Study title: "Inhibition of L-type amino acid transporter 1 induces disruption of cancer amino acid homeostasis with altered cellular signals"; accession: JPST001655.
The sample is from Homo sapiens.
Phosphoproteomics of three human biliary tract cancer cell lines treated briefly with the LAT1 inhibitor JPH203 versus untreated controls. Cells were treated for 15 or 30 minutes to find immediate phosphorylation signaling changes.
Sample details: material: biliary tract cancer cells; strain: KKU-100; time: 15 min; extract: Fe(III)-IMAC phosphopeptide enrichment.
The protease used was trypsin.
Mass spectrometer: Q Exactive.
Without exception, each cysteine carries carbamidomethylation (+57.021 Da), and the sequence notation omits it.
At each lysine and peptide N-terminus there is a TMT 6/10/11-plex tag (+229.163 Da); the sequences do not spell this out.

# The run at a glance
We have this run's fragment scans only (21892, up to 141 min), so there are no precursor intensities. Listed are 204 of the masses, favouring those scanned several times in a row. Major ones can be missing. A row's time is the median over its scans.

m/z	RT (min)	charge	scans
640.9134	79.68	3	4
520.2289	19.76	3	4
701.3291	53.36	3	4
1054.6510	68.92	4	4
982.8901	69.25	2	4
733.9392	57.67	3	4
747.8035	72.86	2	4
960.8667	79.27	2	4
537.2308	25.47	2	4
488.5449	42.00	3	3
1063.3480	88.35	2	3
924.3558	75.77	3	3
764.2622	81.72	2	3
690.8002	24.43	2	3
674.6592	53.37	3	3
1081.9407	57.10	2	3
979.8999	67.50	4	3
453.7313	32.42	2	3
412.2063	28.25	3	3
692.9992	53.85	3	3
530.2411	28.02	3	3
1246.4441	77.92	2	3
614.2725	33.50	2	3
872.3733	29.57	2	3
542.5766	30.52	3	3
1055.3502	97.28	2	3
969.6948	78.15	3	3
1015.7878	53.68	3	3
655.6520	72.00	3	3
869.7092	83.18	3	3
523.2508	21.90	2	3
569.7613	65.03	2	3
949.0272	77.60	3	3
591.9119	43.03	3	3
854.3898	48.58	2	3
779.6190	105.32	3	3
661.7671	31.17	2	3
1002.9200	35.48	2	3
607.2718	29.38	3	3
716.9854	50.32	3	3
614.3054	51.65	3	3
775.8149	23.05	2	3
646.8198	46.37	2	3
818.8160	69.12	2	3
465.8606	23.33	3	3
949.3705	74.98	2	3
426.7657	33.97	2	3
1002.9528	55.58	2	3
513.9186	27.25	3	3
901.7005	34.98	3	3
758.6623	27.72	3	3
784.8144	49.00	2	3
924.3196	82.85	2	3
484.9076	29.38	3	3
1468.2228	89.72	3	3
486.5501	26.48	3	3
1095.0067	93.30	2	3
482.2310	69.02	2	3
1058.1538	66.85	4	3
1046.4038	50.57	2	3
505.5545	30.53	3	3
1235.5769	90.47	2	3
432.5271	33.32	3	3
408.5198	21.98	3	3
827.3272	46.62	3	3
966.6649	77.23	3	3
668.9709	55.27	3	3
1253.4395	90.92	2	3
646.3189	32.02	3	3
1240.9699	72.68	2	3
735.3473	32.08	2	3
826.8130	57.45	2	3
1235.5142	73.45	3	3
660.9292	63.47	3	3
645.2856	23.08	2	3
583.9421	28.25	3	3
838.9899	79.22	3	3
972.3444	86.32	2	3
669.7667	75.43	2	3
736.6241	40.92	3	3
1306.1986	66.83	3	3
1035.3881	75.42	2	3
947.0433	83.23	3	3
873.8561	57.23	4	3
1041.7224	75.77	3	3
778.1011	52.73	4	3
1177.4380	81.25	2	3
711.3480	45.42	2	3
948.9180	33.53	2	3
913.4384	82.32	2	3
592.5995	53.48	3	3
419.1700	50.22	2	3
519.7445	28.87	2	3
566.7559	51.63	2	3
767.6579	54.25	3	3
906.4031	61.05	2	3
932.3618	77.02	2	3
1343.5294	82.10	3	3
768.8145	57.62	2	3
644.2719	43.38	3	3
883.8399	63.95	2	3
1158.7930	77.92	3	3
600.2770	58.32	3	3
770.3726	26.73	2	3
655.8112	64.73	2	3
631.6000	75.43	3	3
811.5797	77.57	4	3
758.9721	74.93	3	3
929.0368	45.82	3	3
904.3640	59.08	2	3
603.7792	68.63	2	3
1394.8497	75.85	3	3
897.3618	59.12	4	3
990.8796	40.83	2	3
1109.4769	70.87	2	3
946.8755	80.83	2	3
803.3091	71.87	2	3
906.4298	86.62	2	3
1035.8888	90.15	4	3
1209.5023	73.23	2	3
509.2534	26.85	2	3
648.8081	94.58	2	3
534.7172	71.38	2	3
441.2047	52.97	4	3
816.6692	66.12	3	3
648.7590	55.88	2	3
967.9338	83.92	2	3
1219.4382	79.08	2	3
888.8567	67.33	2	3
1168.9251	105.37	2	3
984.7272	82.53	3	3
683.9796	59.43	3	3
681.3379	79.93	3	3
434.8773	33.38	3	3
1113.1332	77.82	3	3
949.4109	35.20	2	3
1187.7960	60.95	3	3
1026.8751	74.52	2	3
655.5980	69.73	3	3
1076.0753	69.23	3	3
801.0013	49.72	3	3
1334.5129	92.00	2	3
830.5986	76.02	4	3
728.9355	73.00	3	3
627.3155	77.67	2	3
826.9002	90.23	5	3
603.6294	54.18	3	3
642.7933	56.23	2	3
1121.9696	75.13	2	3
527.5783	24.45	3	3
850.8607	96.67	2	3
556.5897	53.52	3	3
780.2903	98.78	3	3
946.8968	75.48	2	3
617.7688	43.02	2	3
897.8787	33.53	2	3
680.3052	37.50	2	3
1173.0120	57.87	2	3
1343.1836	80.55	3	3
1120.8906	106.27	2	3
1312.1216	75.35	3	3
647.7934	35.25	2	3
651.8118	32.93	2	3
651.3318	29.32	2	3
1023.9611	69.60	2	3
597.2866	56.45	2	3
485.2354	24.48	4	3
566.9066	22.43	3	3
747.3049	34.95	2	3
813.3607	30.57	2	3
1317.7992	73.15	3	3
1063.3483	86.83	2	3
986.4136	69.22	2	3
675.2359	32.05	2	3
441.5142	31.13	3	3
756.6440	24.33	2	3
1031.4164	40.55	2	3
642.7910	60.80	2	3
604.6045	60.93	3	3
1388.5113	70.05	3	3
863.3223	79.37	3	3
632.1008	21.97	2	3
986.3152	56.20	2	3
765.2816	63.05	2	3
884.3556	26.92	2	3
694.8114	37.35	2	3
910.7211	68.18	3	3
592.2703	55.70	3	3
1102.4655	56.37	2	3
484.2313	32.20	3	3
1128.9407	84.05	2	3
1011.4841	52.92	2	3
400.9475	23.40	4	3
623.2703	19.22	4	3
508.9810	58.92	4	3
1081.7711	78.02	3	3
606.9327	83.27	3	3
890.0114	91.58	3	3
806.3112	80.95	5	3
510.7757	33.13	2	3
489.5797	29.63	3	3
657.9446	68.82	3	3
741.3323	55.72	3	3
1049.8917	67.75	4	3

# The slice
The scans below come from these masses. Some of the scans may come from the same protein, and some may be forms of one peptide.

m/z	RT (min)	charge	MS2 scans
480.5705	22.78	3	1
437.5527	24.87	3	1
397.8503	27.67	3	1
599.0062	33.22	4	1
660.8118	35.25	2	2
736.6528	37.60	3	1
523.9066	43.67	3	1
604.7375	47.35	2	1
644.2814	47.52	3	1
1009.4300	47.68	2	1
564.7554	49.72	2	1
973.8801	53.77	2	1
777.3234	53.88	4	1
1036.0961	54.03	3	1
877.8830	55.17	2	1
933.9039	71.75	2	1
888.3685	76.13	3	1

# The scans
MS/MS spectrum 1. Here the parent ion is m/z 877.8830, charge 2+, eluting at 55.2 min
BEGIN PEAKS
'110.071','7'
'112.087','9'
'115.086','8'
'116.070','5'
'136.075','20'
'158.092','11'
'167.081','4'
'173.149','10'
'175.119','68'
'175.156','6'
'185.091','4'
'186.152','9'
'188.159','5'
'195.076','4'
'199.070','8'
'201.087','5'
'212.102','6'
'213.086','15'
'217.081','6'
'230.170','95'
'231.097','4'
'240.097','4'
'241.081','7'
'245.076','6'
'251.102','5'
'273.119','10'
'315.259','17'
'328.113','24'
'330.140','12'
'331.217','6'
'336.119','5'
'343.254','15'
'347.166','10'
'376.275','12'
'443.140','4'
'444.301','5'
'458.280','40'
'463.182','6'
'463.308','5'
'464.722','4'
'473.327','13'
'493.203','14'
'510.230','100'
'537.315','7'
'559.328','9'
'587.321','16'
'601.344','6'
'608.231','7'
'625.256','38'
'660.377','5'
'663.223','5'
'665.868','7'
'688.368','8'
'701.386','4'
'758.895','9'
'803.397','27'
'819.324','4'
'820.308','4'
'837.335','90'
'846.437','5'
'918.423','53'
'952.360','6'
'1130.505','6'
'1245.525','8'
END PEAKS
Peak identities: 175.119 is y(1)+ +R, 347.166 is y(3)+ +GD, 510.230 is y(4)+ +Y, 625.256 is y(5)+ +D, 837.335 is y(7)+ +PD, 952.360 is y(8)+ +D, 343.254 is b(1)+ +L, 458.280 is b(2)+ +D, 587.321 is b(3)+ +E, 688.368 is b(4)+ +T, 803.397 is b(5)+ +D, 918.423 is b(6)+ +D, 1130.505 is b(8)+ +PD, 1245.525 is b(9)+ +D, 158.092 is y(1)-NH3+, 273.119 is y(2)-NH3+, 330.140 is y(3)-NH3+, 493.203 is y(4)-NH3+, 608.231 is y(5)-NH3+, 819.324 is y(7)-H2O+, 820.308 is y(7)-NH3+, 315.259 is a(1)+, 559.328 is a(3)+, 660.377 is a(4)+, 185.091 is DP-CO internal, 199.070 is TD-H2O internal, 213.086 is DP internal, 217.081 is TD internal, 231.097 is ET internal, 245.076 is DE internal, 328.113 is DDP internal, 336.119 is DYG internal, 443.140 is DDPD internal, 663.223 is PDDYGD internal, 112.087 is imm R-NH3, 136.075 is imm Y, 230.170 is tag ion
ID: LDETDDPDDYGDR (confidence 99%)
Source protein: Calpain-1 catalytic subunit (CAPN1, P07384)

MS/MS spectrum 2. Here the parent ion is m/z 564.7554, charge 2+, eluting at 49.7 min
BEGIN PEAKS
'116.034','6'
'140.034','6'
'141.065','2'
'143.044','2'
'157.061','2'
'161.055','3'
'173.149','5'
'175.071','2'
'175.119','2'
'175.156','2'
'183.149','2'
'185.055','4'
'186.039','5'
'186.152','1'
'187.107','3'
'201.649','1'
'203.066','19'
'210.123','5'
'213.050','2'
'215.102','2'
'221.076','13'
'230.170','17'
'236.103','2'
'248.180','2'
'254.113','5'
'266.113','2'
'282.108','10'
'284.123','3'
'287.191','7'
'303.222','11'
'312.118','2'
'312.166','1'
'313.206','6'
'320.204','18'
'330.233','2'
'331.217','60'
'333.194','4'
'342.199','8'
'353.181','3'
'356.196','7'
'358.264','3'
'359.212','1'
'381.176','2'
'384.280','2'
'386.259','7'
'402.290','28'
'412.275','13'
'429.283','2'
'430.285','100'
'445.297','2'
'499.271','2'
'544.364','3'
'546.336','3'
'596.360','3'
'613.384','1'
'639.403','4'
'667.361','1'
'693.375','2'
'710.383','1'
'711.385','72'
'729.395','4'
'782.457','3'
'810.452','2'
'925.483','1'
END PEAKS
Peak identities: 221.076 is y(2)+ +DS, 331.217 is b(1)+ +T, 430.285 is b(2)+ +V, 203.066 is y(2)-H2O+, 412.275 is b(2)-H2O+, 596.360 is b(4)-H3PO4+, 711.385 is b(5)-H3PO4+, 810.452 is b(6)-H3PO4+, 925.483 is b(7)-H3PO4+, 303.222 is a(1)+, 402.290 is a(2)+, 187.107 is DV-CO internal, 215.102 is DV internal, 230.170 is tag ion
ID: TVPS(ph)DVDS (confidence 99%)
Source protein: Receptor expression-enhancing protein 4 (REEP4, Q9H6H4)

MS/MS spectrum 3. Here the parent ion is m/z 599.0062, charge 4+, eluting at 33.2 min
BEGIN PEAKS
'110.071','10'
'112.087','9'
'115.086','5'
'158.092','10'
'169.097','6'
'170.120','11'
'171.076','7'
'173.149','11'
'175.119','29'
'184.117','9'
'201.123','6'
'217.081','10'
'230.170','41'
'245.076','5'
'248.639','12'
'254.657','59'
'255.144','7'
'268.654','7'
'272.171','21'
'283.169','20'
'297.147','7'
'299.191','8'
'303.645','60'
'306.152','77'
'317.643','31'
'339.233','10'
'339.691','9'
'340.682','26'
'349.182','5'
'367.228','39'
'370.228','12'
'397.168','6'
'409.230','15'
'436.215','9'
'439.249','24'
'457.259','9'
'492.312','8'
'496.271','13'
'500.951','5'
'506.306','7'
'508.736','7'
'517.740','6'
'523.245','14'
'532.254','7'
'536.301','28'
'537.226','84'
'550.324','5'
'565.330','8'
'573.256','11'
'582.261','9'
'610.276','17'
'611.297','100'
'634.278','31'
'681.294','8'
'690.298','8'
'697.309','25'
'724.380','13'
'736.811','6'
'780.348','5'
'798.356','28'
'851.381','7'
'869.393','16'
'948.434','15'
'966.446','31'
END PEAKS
Peak identities: 175.119 is y(1)+ +R, 272.171 is y(2)+ +P, 409.230 is y(3)+ +H, 565.330 is y(4)+ +R, 283.169 is y(4)++, 340.682 is y(5)++ +D, 367.228 is b(1)+ +H, 184.117 is b(1)++, 496.271 is b(2)+ +E, 248.639 is b(2)++, 611.297 is b(3)+ +D, 306.152 is b(3)++, 724.380 is b(4)+ +L, 158.092 is y(1)-NH3+, 255.144 is y(2)-NH3+, 297.147 is b(3)-H2O++, 339.233 is a(1)+, 110.071 is imm H, 112.087 is imm R-NH3, 230.170 is tag ion
ID: HEDLQT(ph)DESSM(ox)DDRHPR (confidence 35%) / HEDLQTDES(ph)SM(ox)DDRHPR (confidence 35%) / HEDLQTDESS(ph)M(ox)DDRHPR (confidence 25%)
Same sequence; the site is what is uncertain.
Source protein: Ran-binding protein 10 (RANBP10, Q6VN20)

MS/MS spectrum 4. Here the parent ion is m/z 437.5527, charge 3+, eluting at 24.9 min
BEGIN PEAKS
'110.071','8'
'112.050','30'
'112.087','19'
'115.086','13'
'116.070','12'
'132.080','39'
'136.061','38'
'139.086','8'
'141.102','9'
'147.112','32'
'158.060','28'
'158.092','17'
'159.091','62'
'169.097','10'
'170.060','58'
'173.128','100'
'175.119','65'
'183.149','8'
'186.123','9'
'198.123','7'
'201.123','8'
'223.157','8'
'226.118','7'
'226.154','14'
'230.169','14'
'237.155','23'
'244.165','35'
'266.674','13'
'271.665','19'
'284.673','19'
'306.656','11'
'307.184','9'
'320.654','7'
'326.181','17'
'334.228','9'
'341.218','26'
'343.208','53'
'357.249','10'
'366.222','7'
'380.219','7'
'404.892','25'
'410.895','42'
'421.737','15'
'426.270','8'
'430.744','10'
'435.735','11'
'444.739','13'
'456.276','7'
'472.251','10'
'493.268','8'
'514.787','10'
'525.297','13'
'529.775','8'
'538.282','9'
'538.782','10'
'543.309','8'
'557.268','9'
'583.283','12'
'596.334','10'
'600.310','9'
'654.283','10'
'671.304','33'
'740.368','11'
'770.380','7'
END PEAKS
Peak identities: 175.119 is y(1)+ +R, 343.208 is y(3)+ +PA, 472.251 is y(4)+ +E, 600.310 is y(5)+ +Q, 237.155 is b(2)++ +SR, 320.654 is b(3)++ +S(ph), 158.092 is y(1)-NH3+, 326.181 is y(3)-NH3+, 583.283 is y(5)-NH3+, 740.368 is y(7)-H3PO4+, 456.276 is b(2)-NH3+, 271.665 is b(3)-H3PO4++, 307.184 is b(4)-H3PO4++, 435.735 is b(6)-H3PO4++, 404.892 is prec-H3PO4+++, 112.087 is imm R-NH3, 230.169 is tag ion
ID: SRS(ph)AQEPAR (confidence 98%)
Source protein: DnaJ homolog subfamily B member 1 (DNAJB1, P25685)

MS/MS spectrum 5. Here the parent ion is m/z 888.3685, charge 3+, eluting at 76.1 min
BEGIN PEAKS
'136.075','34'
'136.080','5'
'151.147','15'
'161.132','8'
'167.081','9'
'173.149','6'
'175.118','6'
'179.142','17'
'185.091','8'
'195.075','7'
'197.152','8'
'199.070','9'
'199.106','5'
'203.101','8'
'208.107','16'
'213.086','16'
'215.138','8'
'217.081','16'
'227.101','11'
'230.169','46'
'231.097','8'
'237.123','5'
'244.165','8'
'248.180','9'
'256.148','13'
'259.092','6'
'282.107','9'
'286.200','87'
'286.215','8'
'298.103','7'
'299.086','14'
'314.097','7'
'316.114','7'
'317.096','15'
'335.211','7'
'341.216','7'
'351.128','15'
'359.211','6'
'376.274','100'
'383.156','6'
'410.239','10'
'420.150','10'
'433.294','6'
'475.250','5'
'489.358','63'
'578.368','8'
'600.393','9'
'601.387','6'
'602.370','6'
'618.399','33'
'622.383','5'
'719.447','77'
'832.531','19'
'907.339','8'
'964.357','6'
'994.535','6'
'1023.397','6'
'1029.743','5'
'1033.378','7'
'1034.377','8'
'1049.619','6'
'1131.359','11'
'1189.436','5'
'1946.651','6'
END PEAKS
Peak identities: nothing assigned
ID: unassigned

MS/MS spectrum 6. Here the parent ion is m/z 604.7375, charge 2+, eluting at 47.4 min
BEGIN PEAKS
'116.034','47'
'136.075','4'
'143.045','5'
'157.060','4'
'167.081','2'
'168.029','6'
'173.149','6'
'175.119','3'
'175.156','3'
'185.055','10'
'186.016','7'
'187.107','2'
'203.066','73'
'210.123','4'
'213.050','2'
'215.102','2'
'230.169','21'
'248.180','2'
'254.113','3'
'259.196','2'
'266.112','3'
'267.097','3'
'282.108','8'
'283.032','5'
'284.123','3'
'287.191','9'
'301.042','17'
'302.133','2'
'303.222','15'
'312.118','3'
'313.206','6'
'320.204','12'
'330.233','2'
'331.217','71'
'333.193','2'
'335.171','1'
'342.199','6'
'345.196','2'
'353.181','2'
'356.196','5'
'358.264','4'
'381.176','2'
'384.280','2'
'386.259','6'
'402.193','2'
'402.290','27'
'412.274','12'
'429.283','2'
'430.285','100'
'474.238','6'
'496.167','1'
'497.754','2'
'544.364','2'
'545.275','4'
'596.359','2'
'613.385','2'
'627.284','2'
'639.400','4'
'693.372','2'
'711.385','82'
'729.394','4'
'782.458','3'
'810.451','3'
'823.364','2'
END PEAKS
Compared with scan 2, the neutral mass is about 79.96 Da heavier. Shared peaks include that scan's b(1)+ and b(2)+. Moved by the same mass: scan 2's y(2)+ to 301.042.
Peak identities: 186.016 is y(1)+ +S(ph), 301.042 is y(2)+ +D, 331.217 is b(1)+ +T, 430.285 is b(2)+ +V, 203.066 is y(2)-H3PO4+, 283.032 is y(2)-H2O+, 302.133 is y(3)-H3PO4+, 412.274 is b(2)-H2O+, 596.359 is b(4)-H3PO4+, 711.385 is b(5)-H3PO4+, 810.451 is b(6)-H3PO4+, 303.222 is a(1)+, 402.290 is a(2)+, 187.107 is DV-CO internal, 215.102 is DV internal, 230.169 is tag ion
ID: TVPS(ph)DVDS(ph) (confidence 99%)
Source protein: Receptor expression-enhancing protein 4 (REEP4, Q9H6H4)

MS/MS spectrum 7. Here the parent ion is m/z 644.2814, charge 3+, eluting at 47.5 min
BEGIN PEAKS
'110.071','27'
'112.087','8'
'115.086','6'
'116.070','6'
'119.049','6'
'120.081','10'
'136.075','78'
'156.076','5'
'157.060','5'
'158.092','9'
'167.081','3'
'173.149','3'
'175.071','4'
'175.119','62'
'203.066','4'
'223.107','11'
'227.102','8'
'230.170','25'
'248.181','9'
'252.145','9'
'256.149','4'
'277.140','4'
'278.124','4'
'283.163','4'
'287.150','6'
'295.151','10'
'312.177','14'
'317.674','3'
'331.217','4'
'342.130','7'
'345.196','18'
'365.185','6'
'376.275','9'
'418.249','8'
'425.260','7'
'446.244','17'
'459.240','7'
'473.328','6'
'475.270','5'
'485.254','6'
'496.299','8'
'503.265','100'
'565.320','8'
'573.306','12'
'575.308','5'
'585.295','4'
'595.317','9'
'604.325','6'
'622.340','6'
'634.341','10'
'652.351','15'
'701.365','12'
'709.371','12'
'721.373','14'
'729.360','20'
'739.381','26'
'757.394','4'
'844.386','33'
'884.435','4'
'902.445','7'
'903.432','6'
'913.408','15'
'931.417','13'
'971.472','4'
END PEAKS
Peak identities: 175.119 is y(1)+ +R, 312.177 is y(2)+ +H, 425.260 is y(3)+ +I, 496.299 is y(4)+ +A, 345.196 is b(1)+ +D, 446.244 is b(2)+ +T, 503.265 is b(3)+ +G, 729.360 is b(5)+ +PE, 844.386 is b(6)+ +D, 931.417 is b(7)+ +S, 158.092 is y(1)-NH3+, 295.151 is y(2)-NH3+, 565.320 is y(5)-H3PO4+, 283.163 is y(5)-H3PO4++, 652.351 is y(6)-H3PO4+, 739.381 is y(7)-H3PO4+, 902.445 is y(8)-H3PO4+, 485.254 is b(3)-H2O+, 913.408 is b(7)-H2O+, 418.249 is a(2)+, 475.270 is a(3)+, 701.365 is a(5)+, 157.060 is SS-H2O internal, 175.071 is SS internal, 203.066 is DS internal, 227.102 is PE internal, 342.130 is PED internal, 110.071 is imm H, 112.087 is imm R-NH3, 136.075 is imm Y, 230.170 is tag ion
ID: DTGPEDSYSSS(ph)AIHR (confidence 95%)
Source protein: FERM domain-containing protein 6 (FRMD6, Q96NE9)

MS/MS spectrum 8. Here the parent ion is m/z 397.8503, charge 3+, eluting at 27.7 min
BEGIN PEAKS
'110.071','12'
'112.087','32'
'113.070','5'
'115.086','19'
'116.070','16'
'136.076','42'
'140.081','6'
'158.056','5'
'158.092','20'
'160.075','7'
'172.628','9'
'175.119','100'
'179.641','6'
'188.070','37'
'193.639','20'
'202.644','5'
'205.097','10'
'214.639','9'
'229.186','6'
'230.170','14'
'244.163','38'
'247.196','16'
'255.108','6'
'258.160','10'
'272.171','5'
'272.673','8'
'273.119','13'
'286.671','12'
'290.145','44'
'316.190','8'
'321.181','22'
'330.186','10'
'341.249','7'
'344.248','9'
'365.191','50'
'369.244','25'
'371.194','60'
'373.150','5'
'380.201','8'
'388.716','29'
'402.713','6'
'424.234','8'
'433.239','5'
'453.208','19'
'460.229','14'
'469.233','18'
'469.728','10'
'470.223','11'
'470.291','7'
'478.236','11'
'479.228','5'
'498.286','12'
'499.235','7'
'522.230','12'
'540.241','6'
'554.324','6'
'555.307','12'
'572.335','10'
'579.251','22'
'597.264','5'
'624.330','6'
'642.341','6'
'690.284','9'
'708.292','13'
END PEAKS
Peak identities: 175.119 is y(1)+ +R, 290.145 is y(2)+ +D, 453.208 is y(3)+ +Y, 193.639 is b(1)++ +R, 258.160 is b(2)++ +E, 572.335 is b(3)+ +G, 286.671 is b(3)++, 158.092 is y(1)-NH3+, 273.119 is y(2)-NH3+, 522.230 is y(4)-H3PO4+, 579.251 is y(5)-H3PO4+, 708.292 is y(6)-H3PO4+, 498.286 is b(2)-NH3+, 554.324 is b(3)-H2O+, 555.307 is b(3)-NH3+, 321.181 is b(4)-H3PO4++, 402.713 is b(5)-H3PO4++, 460.229 is b(6)-H3PO4++, 365.191 is prec-H3PO4+++, 112.087 is imm R-NH3, 136.076 is imm Y, 230.170 is tag ion
ID: REGS(ph)YDR (confidence 99%)
Source protein: Nuclear receptor coactivator 5 (NCOA5, Q9HCD5)

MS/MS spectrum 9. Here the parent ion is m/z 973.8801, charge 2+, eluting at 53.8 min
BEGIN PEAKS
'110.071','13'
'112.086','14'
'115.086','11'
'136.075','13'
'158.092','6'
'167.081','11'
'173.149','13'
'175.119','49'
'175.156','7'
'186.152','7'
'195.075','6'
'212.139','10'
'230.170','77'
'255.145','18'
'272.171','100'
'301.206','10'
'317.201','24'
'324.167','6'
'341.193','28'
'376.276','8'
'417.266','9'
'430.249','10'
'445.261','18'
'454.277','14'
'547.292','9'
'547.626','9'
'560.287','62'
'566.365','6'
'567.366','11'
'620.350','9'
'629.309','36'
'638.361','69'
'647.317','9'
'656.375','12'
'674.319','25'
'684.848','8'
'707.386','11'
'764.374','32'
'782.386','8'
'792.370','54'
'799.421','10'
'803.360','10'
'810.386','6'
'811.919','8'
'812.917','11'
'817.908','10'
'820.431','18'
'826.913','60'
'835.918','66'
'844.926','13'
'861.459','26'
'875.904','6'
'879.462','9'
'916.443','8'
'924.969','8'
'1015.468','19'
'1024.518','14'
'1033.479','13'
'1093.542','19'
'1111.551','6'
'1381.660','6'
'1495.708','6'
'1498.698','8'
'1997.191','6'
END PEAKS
Peak identities: 175.119 is y(1)+ +R, 272.171 is y(2)+ +P, 317.201 is b(1)+ +S, 445.261 is b(2)+ +Q, 560.287 is b(3)+ +D, 647.317 is b(4)+ +S, 810.386 is b(5)+ +Y, 158.092 is y(1)-NH3+, 255.145 is y(2)-NH3+, 341.193 is y(3)-H3PO4+, 454.277 is y(4)-H3PO4+, 629.309 is b(4)-H2O+, 792.370 is b(5)-H2O+, 1033.479 is b(8)-H3PO4+, 417.266 is a(2)+, 782.386 is a(5)+, 112.086 is imm R-NH3, 136.075 is imm Y, 230.170 is tag ion
ID: SQDSYPGS(ph)PS(ph)LS(ph)PR (confidence 95%)
Source protein: Ran-binding protein 10 (RANBP10, Q6VN20)

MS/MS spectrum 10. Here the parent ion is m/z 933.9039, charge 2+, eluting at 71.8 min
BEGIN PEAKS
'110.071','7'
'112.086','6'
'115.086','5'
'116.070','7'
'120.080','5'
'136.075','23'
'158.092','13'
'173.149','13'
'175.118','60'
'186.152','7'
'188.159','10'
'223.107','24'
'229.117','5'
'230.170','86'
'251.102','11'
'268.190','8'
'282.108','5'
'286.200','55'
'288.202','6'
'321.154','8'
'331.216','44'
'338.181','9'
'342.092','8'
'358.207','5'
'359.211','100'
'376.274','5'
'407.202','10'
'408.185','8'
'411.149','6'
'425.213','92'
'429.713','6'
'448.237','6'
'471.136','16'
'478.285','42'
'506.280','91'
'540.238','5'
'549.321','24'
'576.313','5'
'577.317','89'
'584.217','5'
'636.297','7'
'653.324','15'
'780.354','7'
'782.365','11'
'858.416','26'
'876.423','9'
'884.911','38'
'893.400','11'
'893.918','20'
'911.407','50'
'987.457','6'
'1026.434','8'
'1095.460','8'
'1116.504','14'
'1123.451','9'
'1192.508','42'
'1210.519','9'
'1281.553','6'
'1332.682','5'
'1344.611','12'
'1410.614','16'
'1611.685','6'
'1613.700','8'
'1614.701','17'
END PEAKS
Peak identities: 175.118 is y(1)+ +R, 338.181 is y(2)+ +Y, 425.213 is y(3)+ +S, 540.238 is y(4)+ +D, 653.324 is y(5)+ +L, 782.365 is y(6)+ +E, 911.407 is y(7)+ +E, 1026.434 is y(8)+ +D, 359.211 is b(1)+ +E, 506.280 is b(2)+ +F, 577.317 is b(3)+ +A, 158.092 is y(1)-NH3+, 321.154 is y(2)-NH3+, 407.202 is y(3)-H2O+, 408.185 is y(3)-NH3+, 636.297 is y(5)-NH3+, 893.400 is y(7)-H2O+, 1095.460 is y(9)-H3PO4+, 1192.508 is y(10)-H3PO4+, 1410.614 is y(12)-H3PO4+, 858.416 is b(6)-H3PO4+, 987.457 is b(7)-H3PO4+, 1116.504 is b(8)-H3PO4+, 1344.611 is b(10)-H3PO4+, 331.216 is a(1)+, 478.285 is a(2)+, 549.321 is a(3)+, 884.911 is prec-H3PO4++, 223.107 is SY-CO internal, 229.117 is LD internal, 251.102 is SY internal, 112.086 is imm R-NH3, 120.080 is imm F, 136.075 is imm Y, 230.170 is tag ion
ID: EFAPS(ph)DEELDSYR (confidence 99%)
Source protein: Sperm-associated antigen 7 (SPAG7, O75391)

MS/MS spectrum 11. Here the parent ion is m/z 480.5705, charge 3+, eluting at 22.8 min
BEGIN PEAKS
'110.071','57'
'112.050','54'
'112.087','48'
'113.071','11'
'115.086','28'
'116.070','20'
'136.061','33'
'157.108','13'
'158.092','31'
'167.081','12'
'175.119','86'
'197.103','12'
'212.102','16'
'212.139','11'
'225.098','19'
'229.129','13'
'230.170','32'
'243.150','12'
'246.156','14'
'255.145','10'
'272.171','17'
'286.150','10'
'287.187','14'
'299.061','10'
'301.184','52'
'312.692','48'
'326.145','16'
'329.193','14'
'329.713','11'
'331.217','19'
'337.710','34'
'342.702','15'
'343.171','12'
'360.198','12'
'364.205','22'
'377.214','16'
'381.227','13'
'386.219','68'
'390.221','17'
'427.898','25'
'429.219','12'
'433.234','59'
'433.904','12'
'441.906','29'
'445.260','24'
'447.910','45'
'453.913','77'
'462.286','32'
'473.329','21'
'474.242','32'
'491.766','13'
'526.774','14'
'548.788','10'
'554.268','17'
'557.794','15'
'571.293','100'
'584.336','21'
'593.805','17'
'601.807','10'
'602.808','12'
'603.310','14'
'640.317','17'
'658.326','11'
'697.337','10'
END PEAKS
Peak identities: 175.119 is y(1)+ +R, 246.156 is y(2)+ +A, 360.198 is y(3)+ +N, 474.242 is y(4)+ +N, 571.293 is y(5)+ +P, 286.150 is y(5)++, 658.326 is y(6)+ +S, 331.217 is b(1)+ +T, 445.260 is b(2)+ +N, 301.184 is b(3)++ +R, 157.108 is y(1)-H2O+, 158.092 is y(1)-NH3+, 229.129 is y(2)-NH3+, 343.171 is y(3)-NH3+, 554.268 is y(5)-NH3+, 640.317 is y(6)-H2O+, 584.336 is b(3)-NH3+, 342.702 is b(4)-H3PO4++, 386.219 is b(5)-H3PO4++, 491.766 is b(7)-H3PO4++, 548.788 is b(8)-H3PO4++, 447.910 is prec-H3PO4+++, 326.145 is PNN internal, 112.087 is imm R-NH3, 230.170 is tag ion
ID: TNRT(ph)SPNNAR (confidence 75%) / TNRTS(ph)PNNAR (confidence 20%)
Same sequence; the site is what is uncertain.
Source protein: Chromodomain Y-like protein (CDYL, Q9Y232)

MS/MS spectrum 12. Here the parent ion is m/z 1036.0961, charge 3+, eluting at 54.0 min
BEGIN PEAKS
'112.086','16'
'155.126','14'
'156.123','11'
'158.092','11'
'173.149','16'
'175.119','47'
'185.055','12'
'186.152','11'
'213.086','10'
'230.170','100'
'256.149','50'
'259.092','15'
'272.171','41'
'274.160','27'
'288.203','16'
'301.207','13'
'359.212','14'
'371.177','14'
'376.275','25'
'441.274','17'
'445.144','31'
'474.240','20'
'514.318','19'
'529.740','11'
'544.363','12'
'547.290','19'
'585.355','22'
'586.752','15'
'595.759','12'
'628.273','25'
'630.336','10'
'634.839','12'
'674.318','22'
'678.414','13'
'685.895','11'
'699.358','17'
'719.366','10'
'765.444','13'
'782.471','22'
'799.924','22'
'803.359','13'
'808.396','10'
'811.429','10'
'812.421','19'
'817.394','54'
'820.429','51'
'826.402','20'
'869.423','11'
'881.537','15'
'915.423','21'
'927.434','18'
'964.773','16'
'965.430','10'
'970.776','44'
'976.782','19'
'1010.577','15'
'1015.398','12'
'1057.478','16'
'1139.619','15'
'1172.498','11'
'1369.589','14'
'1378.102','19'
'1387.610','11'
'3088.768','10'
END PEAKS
Peak identities: 175.119 is y(1)+ +R, 782.471 is y(4)+ +SYK, 881.537 is y(5)+ +V, 441.274 is y(5)++, 1010.577 is y(6)+ +E, 1139.619 is y(7)+ +E, 634.839 is y(8)++ +E, 699.358 is y(9)++ +E, 359.212 is b(1)+ +E, 474.240 is b(2)+ +D, 630.336 is b(3)+ +R, 158.092 is y(1)-NH3+, 678.414 is y(3)-NH3+, 765.444 is y(4)-NH3+, 927.434 is y(13)-H3PO4++, 1057.478 is b(7)-H3PO4+, 1172.498 is b(8)-H3PO4+, 586.752 is b(8)-H3PO4++, 112.086 is imm R-NH3, 230.170 is tag ion
ID: EDRENS(ph)DDT(ph)EEEEEEVSYKR (confidence 99%)
Source protein: Zinc finger protein 652 (ZNF652, Q9Y2D9)

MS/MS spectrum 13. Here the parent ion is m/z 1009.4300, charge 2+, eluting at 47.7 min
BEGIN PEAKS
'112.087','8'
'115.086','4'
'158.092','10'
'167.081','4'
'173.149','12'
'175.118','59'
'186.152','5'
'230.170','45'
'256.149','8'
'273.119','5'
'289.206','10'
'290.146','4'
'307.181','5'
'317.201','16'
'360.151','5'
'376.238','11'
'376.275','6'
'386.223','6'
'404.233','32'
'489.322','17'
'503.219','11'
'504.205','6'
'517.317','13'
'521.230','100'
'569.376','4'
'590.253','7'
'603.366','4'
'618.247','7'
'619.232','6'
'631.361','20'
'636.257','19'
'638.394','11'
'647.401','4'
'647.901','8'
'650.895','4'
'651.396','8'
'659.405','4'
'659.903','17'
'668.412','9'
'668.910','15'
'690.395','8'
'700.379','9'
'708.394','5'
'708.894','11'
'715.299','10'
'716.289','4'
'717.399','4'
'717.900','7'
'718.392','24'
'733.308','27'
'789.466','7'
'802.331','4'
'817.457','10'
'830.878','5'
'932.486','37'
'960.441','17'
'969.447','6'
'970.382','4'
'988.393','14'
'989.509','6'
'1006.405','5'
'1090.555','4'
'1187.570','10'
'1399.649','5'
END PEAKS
Peak identities: 175.118 is y(1)+ +R, 290.146 is y(2)+ +D, 521.230 is y(5)+ +GSS, 636.257 is y(6)+ +N(deam), 733.308 is y(7)+ +P, 317.201 is b(1)+ +S, 404.233 is b(2)+ +S, 517.317 is b(3)+ +I, 631.361 is b(4)+ +N, 718.392 is b(5)+ +S, 817.457 is b(6)+ +V, 932.486 is b(7)+ +D, 989.509 is b(8)+ +G, 158.092 is y(1)-NH3+, 273.119 is y(2)-NH3+, 360.151 is y(3)-NH3+, 503.219 is y(5)-H2O+, 504.205 is y(5)-NH3+, 618.247 is y(6)-H2O+, 619.232 is y(6)-NH3+, 715.299 is y(7)-H2O+, 716.289 is y(7)-NH3+, 802.331 is y(8)-H3PO4+, 988.393 is y(10)-H3PO4+, 386.223 is b(2)-H2O+, 700.379 is b(5)-H2O+, 1187.570 is b(10)-H3PO4+, 1399.649 is b(12)-H3PO4+, 289.206 is a(1)+, 376.238 is a(2)+, 489.322 is a(3)+, 603.366 is a(4)+, 690.395 is a(5)+, 789.466 is a(6)+, 960.441 is prec-H3PO4++, 112.087 is imm R-NH3, 230.170 is tag ion
ID: SSINSVDGES(ph)PN(deam)GSSDR (confidence 90%)
Source protein: TBC1 domain family member 23 (TBC1D23, Q9NUY8)

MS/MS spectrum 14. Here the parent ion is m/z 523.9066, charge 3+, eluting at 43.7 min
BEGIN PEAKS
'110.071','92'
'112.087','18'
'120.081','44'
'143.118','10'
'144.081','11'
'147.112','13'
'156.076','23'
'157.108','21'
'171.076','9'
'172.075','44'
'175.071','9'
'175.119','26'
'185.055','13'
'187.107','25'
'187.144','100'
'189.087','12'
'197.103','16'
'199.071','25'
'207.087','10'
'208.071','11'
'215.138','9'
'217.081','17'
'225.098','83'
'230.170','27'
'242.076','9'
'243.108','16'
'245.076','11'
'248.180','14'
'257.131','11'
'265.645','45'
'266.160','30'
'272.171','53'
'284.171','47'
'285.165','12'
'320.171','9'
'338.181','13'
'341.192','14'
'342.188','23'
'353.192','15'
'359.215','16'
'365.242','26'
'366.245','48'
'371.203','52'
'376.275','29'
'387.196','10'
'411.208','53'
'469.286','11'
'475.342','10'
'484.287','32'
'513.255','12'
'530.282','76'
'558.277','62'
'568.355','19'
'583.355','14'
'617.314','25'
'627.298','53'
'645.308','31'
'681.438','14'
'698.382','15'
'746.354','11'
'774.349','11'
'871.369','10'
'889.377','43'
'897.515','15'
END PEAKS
Peak identities: 175.119 is y(1)+ +R, 272.171 is y(2)+ +P, 530.282 is b(2)+ +HY, 265.645 is b(2)++, 645.308 is b(3)+ +D, 774.349 is b(4)+ +E, 889.377 is b(5)+ +D, 627.298 is b(3)-H2O+, 871.369 is b(5)-H2O+, 617.314 is a(3)+, 746.354 is a(4)+, 110.071 is imm H, 112.087 is imm R-NH3
ID: HYDEDS(ph)AIGPR selected as M+1 (confidence 95%)
Source protein: Augurin (ECRG4, Q9H1Z8)

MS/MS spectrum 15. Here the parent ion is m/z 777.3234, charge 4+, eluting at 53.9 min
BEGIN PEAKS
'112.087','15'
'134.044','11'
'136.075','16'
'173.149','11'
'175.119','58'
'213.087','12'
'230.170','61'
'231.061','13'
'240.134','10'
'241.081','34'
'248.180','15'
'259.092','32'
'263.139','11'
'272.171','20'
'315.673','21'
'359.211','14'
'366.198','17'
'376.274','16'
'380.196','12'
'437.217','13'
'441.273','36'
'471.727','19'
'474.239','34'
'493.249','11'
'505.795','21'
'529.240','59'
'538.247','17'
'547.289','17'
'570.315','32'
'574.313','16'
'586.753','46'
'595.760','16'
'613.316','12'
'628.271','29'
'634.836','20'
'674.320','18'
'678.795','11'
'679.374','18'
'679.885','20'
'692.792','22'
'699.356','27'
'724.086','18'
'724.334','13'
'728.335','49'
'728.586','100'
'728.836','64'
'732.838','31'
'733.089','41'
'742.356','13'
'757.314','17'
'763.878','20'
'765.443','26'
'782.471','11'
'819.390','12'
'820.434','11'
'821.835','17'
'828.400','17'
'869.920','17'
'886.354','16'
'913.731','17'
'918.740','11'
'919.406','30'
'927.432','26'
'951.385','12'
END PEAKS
Same neutral mass as scan 12, at another charge and at about the same time. The peaks in common include that scan's b(1)+, b(2)+, y(1)+, y(4)+, y(5)++, y(8)++ and y(9)++.
Peak identities: 175.119 is y(1)+ +R, 782.471 is y(4)+ +SYK, 441.273 is y(5)++ +V, 505.795 is y(6)++ +E, 570.315 is y(7)++ +E, 634.836 is y(8)++ +E, 699.356 is y(9)++ +E, 763.878 is y(10)++ +E, 828.400 is y(11)++ +E, 359.211 is b(1)+ +E, 474.239 is b(2)+ +D, 315.673 is b(3)++ +R, 380.196 is b(4)++ +E, 437.217 is b(5)++ +N, 765.443 is y(4)-NH3+, 819.390 is y(11)-H2O++, 869.920 is y(12)-H3PO4++, 927.432 is y(13)-H3PO4++, 613.316 is b(3)-NH3+, 742.356 is b(4)-NH3+, 471.727 is b(6)-H3PO4++, 529.240 is b(7)-H3PO4++, 586.753 is b(8)-H3PO4++, 112.087 is imm R-NH3, 136.075 is imm Y, 230.170 is tag ion
ID: EDRENS(ph)DDT(ph)EEEEEEVSYKR (confidence 99%)
Source protein: Zinc finger protein 652 (ZNF652, Q9Y2D9)

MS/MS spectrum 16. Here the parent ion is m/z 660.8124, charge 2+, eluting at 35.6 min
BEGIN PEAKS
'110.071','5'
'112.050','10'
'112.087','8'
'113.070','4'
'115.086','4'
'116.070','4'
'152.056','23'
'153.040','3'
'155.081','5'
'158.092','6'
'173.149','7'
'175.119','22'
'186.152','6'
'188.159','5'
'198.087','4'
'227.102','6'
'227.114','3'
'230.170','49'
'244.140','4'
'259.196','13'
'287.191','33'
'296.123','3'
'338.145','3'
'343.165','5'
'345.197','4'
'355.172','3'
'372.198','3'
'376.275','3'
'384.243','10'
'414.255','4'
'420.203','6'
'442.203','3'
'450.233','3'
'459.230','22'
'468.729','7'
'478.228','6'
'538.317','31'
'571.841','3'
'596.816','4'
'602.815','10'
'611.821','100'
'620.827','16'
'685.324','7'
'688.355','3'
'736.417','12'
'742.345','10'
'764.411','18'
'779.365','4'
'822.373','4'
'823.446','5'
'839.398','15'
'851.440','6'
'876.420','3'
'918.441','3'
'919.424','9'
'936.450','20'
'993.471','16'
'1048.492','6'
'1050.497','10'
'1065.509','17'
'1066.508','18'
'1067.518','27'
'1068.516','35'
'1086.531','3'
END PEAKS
Peak identities: 175.119 is y(1)+ +R, 287.191 is b(1)+ +G, 384.243 is b(2)+ +P, 538.317 is b(4)+ +PG, 764.411 is b(6)+ +PE, 851.440 is b(7)+ +S, 158.092 is y(1)-NH3+, 244.140 is y(2)-H3PO4+, 372.198 is y(3)-H3PO4+, 459.230 is y(4)-H3PO4+, 685.324 is y(6)-H3PO4+, 343.165 is y(6)-H3PO4++, 742.345 is y(7)-H3PO4+, 839.398 is y(8)-H3PO4+, 420.203 is y(8)-H3PO4++, 936.450 is y(9)-H3PO4+, 468.729 is y(9)-H3PO4++, 259.196 is a(1)+, 736.417 is a(6)+, 823.446 is a(7)+, 611.821 is prec-H3PO4++, 155.081 is PG internal, 227.102 is PE internal, 478.228 is PPGPE internal, 112.087 is imm R-NH3, 230.170 is tag ion
ID: GPPGPESQS(ph)R (confidence 99%)
Source protein: Nuclear receptor coactivator 5 (NCOA5, Q9HCD5)

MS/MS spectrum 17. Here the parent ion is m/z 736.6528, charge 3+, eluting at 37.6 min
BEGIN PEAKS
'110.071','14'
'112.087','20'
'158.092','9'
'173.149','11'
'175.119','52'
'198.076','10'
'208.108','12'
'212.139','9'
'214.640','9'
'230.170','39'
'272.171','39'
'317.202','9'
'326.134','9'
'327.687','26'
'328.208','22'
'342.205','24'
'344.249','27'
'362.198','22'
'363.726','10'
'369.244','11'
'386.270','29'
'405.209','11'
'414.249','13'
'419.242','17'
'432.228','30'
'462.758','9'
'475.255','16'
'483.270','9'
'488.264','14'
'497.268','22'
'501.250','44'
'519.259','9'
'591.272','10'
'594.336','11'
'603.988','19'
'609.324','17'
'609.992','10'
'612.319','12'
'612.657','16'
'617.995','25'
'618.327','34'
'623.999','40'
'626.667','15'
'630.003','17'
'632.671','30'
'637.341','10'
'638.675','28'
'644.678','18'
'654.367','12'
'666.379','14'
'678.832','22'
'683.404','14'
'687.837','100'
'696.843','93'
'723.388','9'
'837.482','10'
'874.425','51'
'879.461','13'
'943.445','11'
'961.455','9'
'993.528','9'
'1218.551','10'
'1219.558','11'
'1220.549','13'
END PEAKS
Peak identities: nothing assigned
ID: unidentified

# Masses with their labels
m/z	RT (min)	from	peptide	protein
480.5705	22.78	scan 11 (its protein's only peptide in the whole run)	TNRT(ph)SPNNAR (site uncertain)	CDYL (rests on one peptide)
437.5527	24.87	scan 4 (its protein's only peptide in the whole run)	SRS(ph)AQEPAR	DNAJB1 (rests on one peptide)
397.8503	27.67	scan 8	REGS(ph)YDR	NCOA5
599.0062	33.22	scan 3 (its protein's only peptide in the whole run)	HEDLQT(ph)DESSM(ox)DDRHPR (site uncertain)	RANBP10 (rests on one peptide)
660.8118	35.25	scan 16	GPPGPESQS(ph)R	NCOA5
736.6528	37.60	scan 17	no label	-
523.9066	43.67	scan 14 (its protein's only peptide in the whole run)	HYDEDS(ph)AIGPR selected as M+1	ECRG4 (rests on one peptide)
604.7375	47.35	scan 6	TVPS(ph)DVDS(ph)	REEP4
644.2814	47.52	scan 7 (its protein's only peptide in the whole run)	DTGPEDSYSSS(ph)AIHR	FRMD6 (rests on one peptide)
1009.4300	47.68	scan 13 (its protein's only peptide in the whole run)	SSINSVDGES(ph)PN(deam)GSSDR	TBC1D23 (rests on one peptide)
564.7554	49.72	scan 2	TVPS(ph)DVDS	REEP4
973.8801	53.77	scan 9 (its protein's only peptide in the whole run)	SQDSYPGS(ph)PS(ph)LS(ph)PR	RANBP10 (rests on one peptide)
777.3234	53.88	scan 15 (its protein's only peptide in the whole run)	EDRENS(ph)DDT(ph)EEEEEEVSYKR	ZNF652 (rests on one peptide)
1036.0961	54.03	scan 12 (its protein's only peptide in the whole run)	EDRENS(ph)DDT(ph)EEEEEEVSYKR	ZNF652 (rests on one peptide)
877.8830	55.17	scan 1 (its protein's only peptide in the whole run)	LDETDDPDDYGDR	CAPN1 (rests on one peptide)
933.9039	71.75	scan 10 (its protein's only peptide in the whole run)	EFAPS(ph)DEELDSYR	SPAG7 (rests on one peptide)
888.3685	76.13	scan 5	no label	-

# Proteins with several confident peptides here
- Scans 3 and 9: 2 peptides of Ran-binding protein 10 (RANBP10, Q6VN20). These scans cover residues 358-371 and 481-497 of its 620 residues.
- Scans 8 and 16: 2 peptides of Nuclear receptor coactivator 5 (NCOA5, Q9HCD5). These scans cover residues 123-129 and 156-165 of its 579 residues.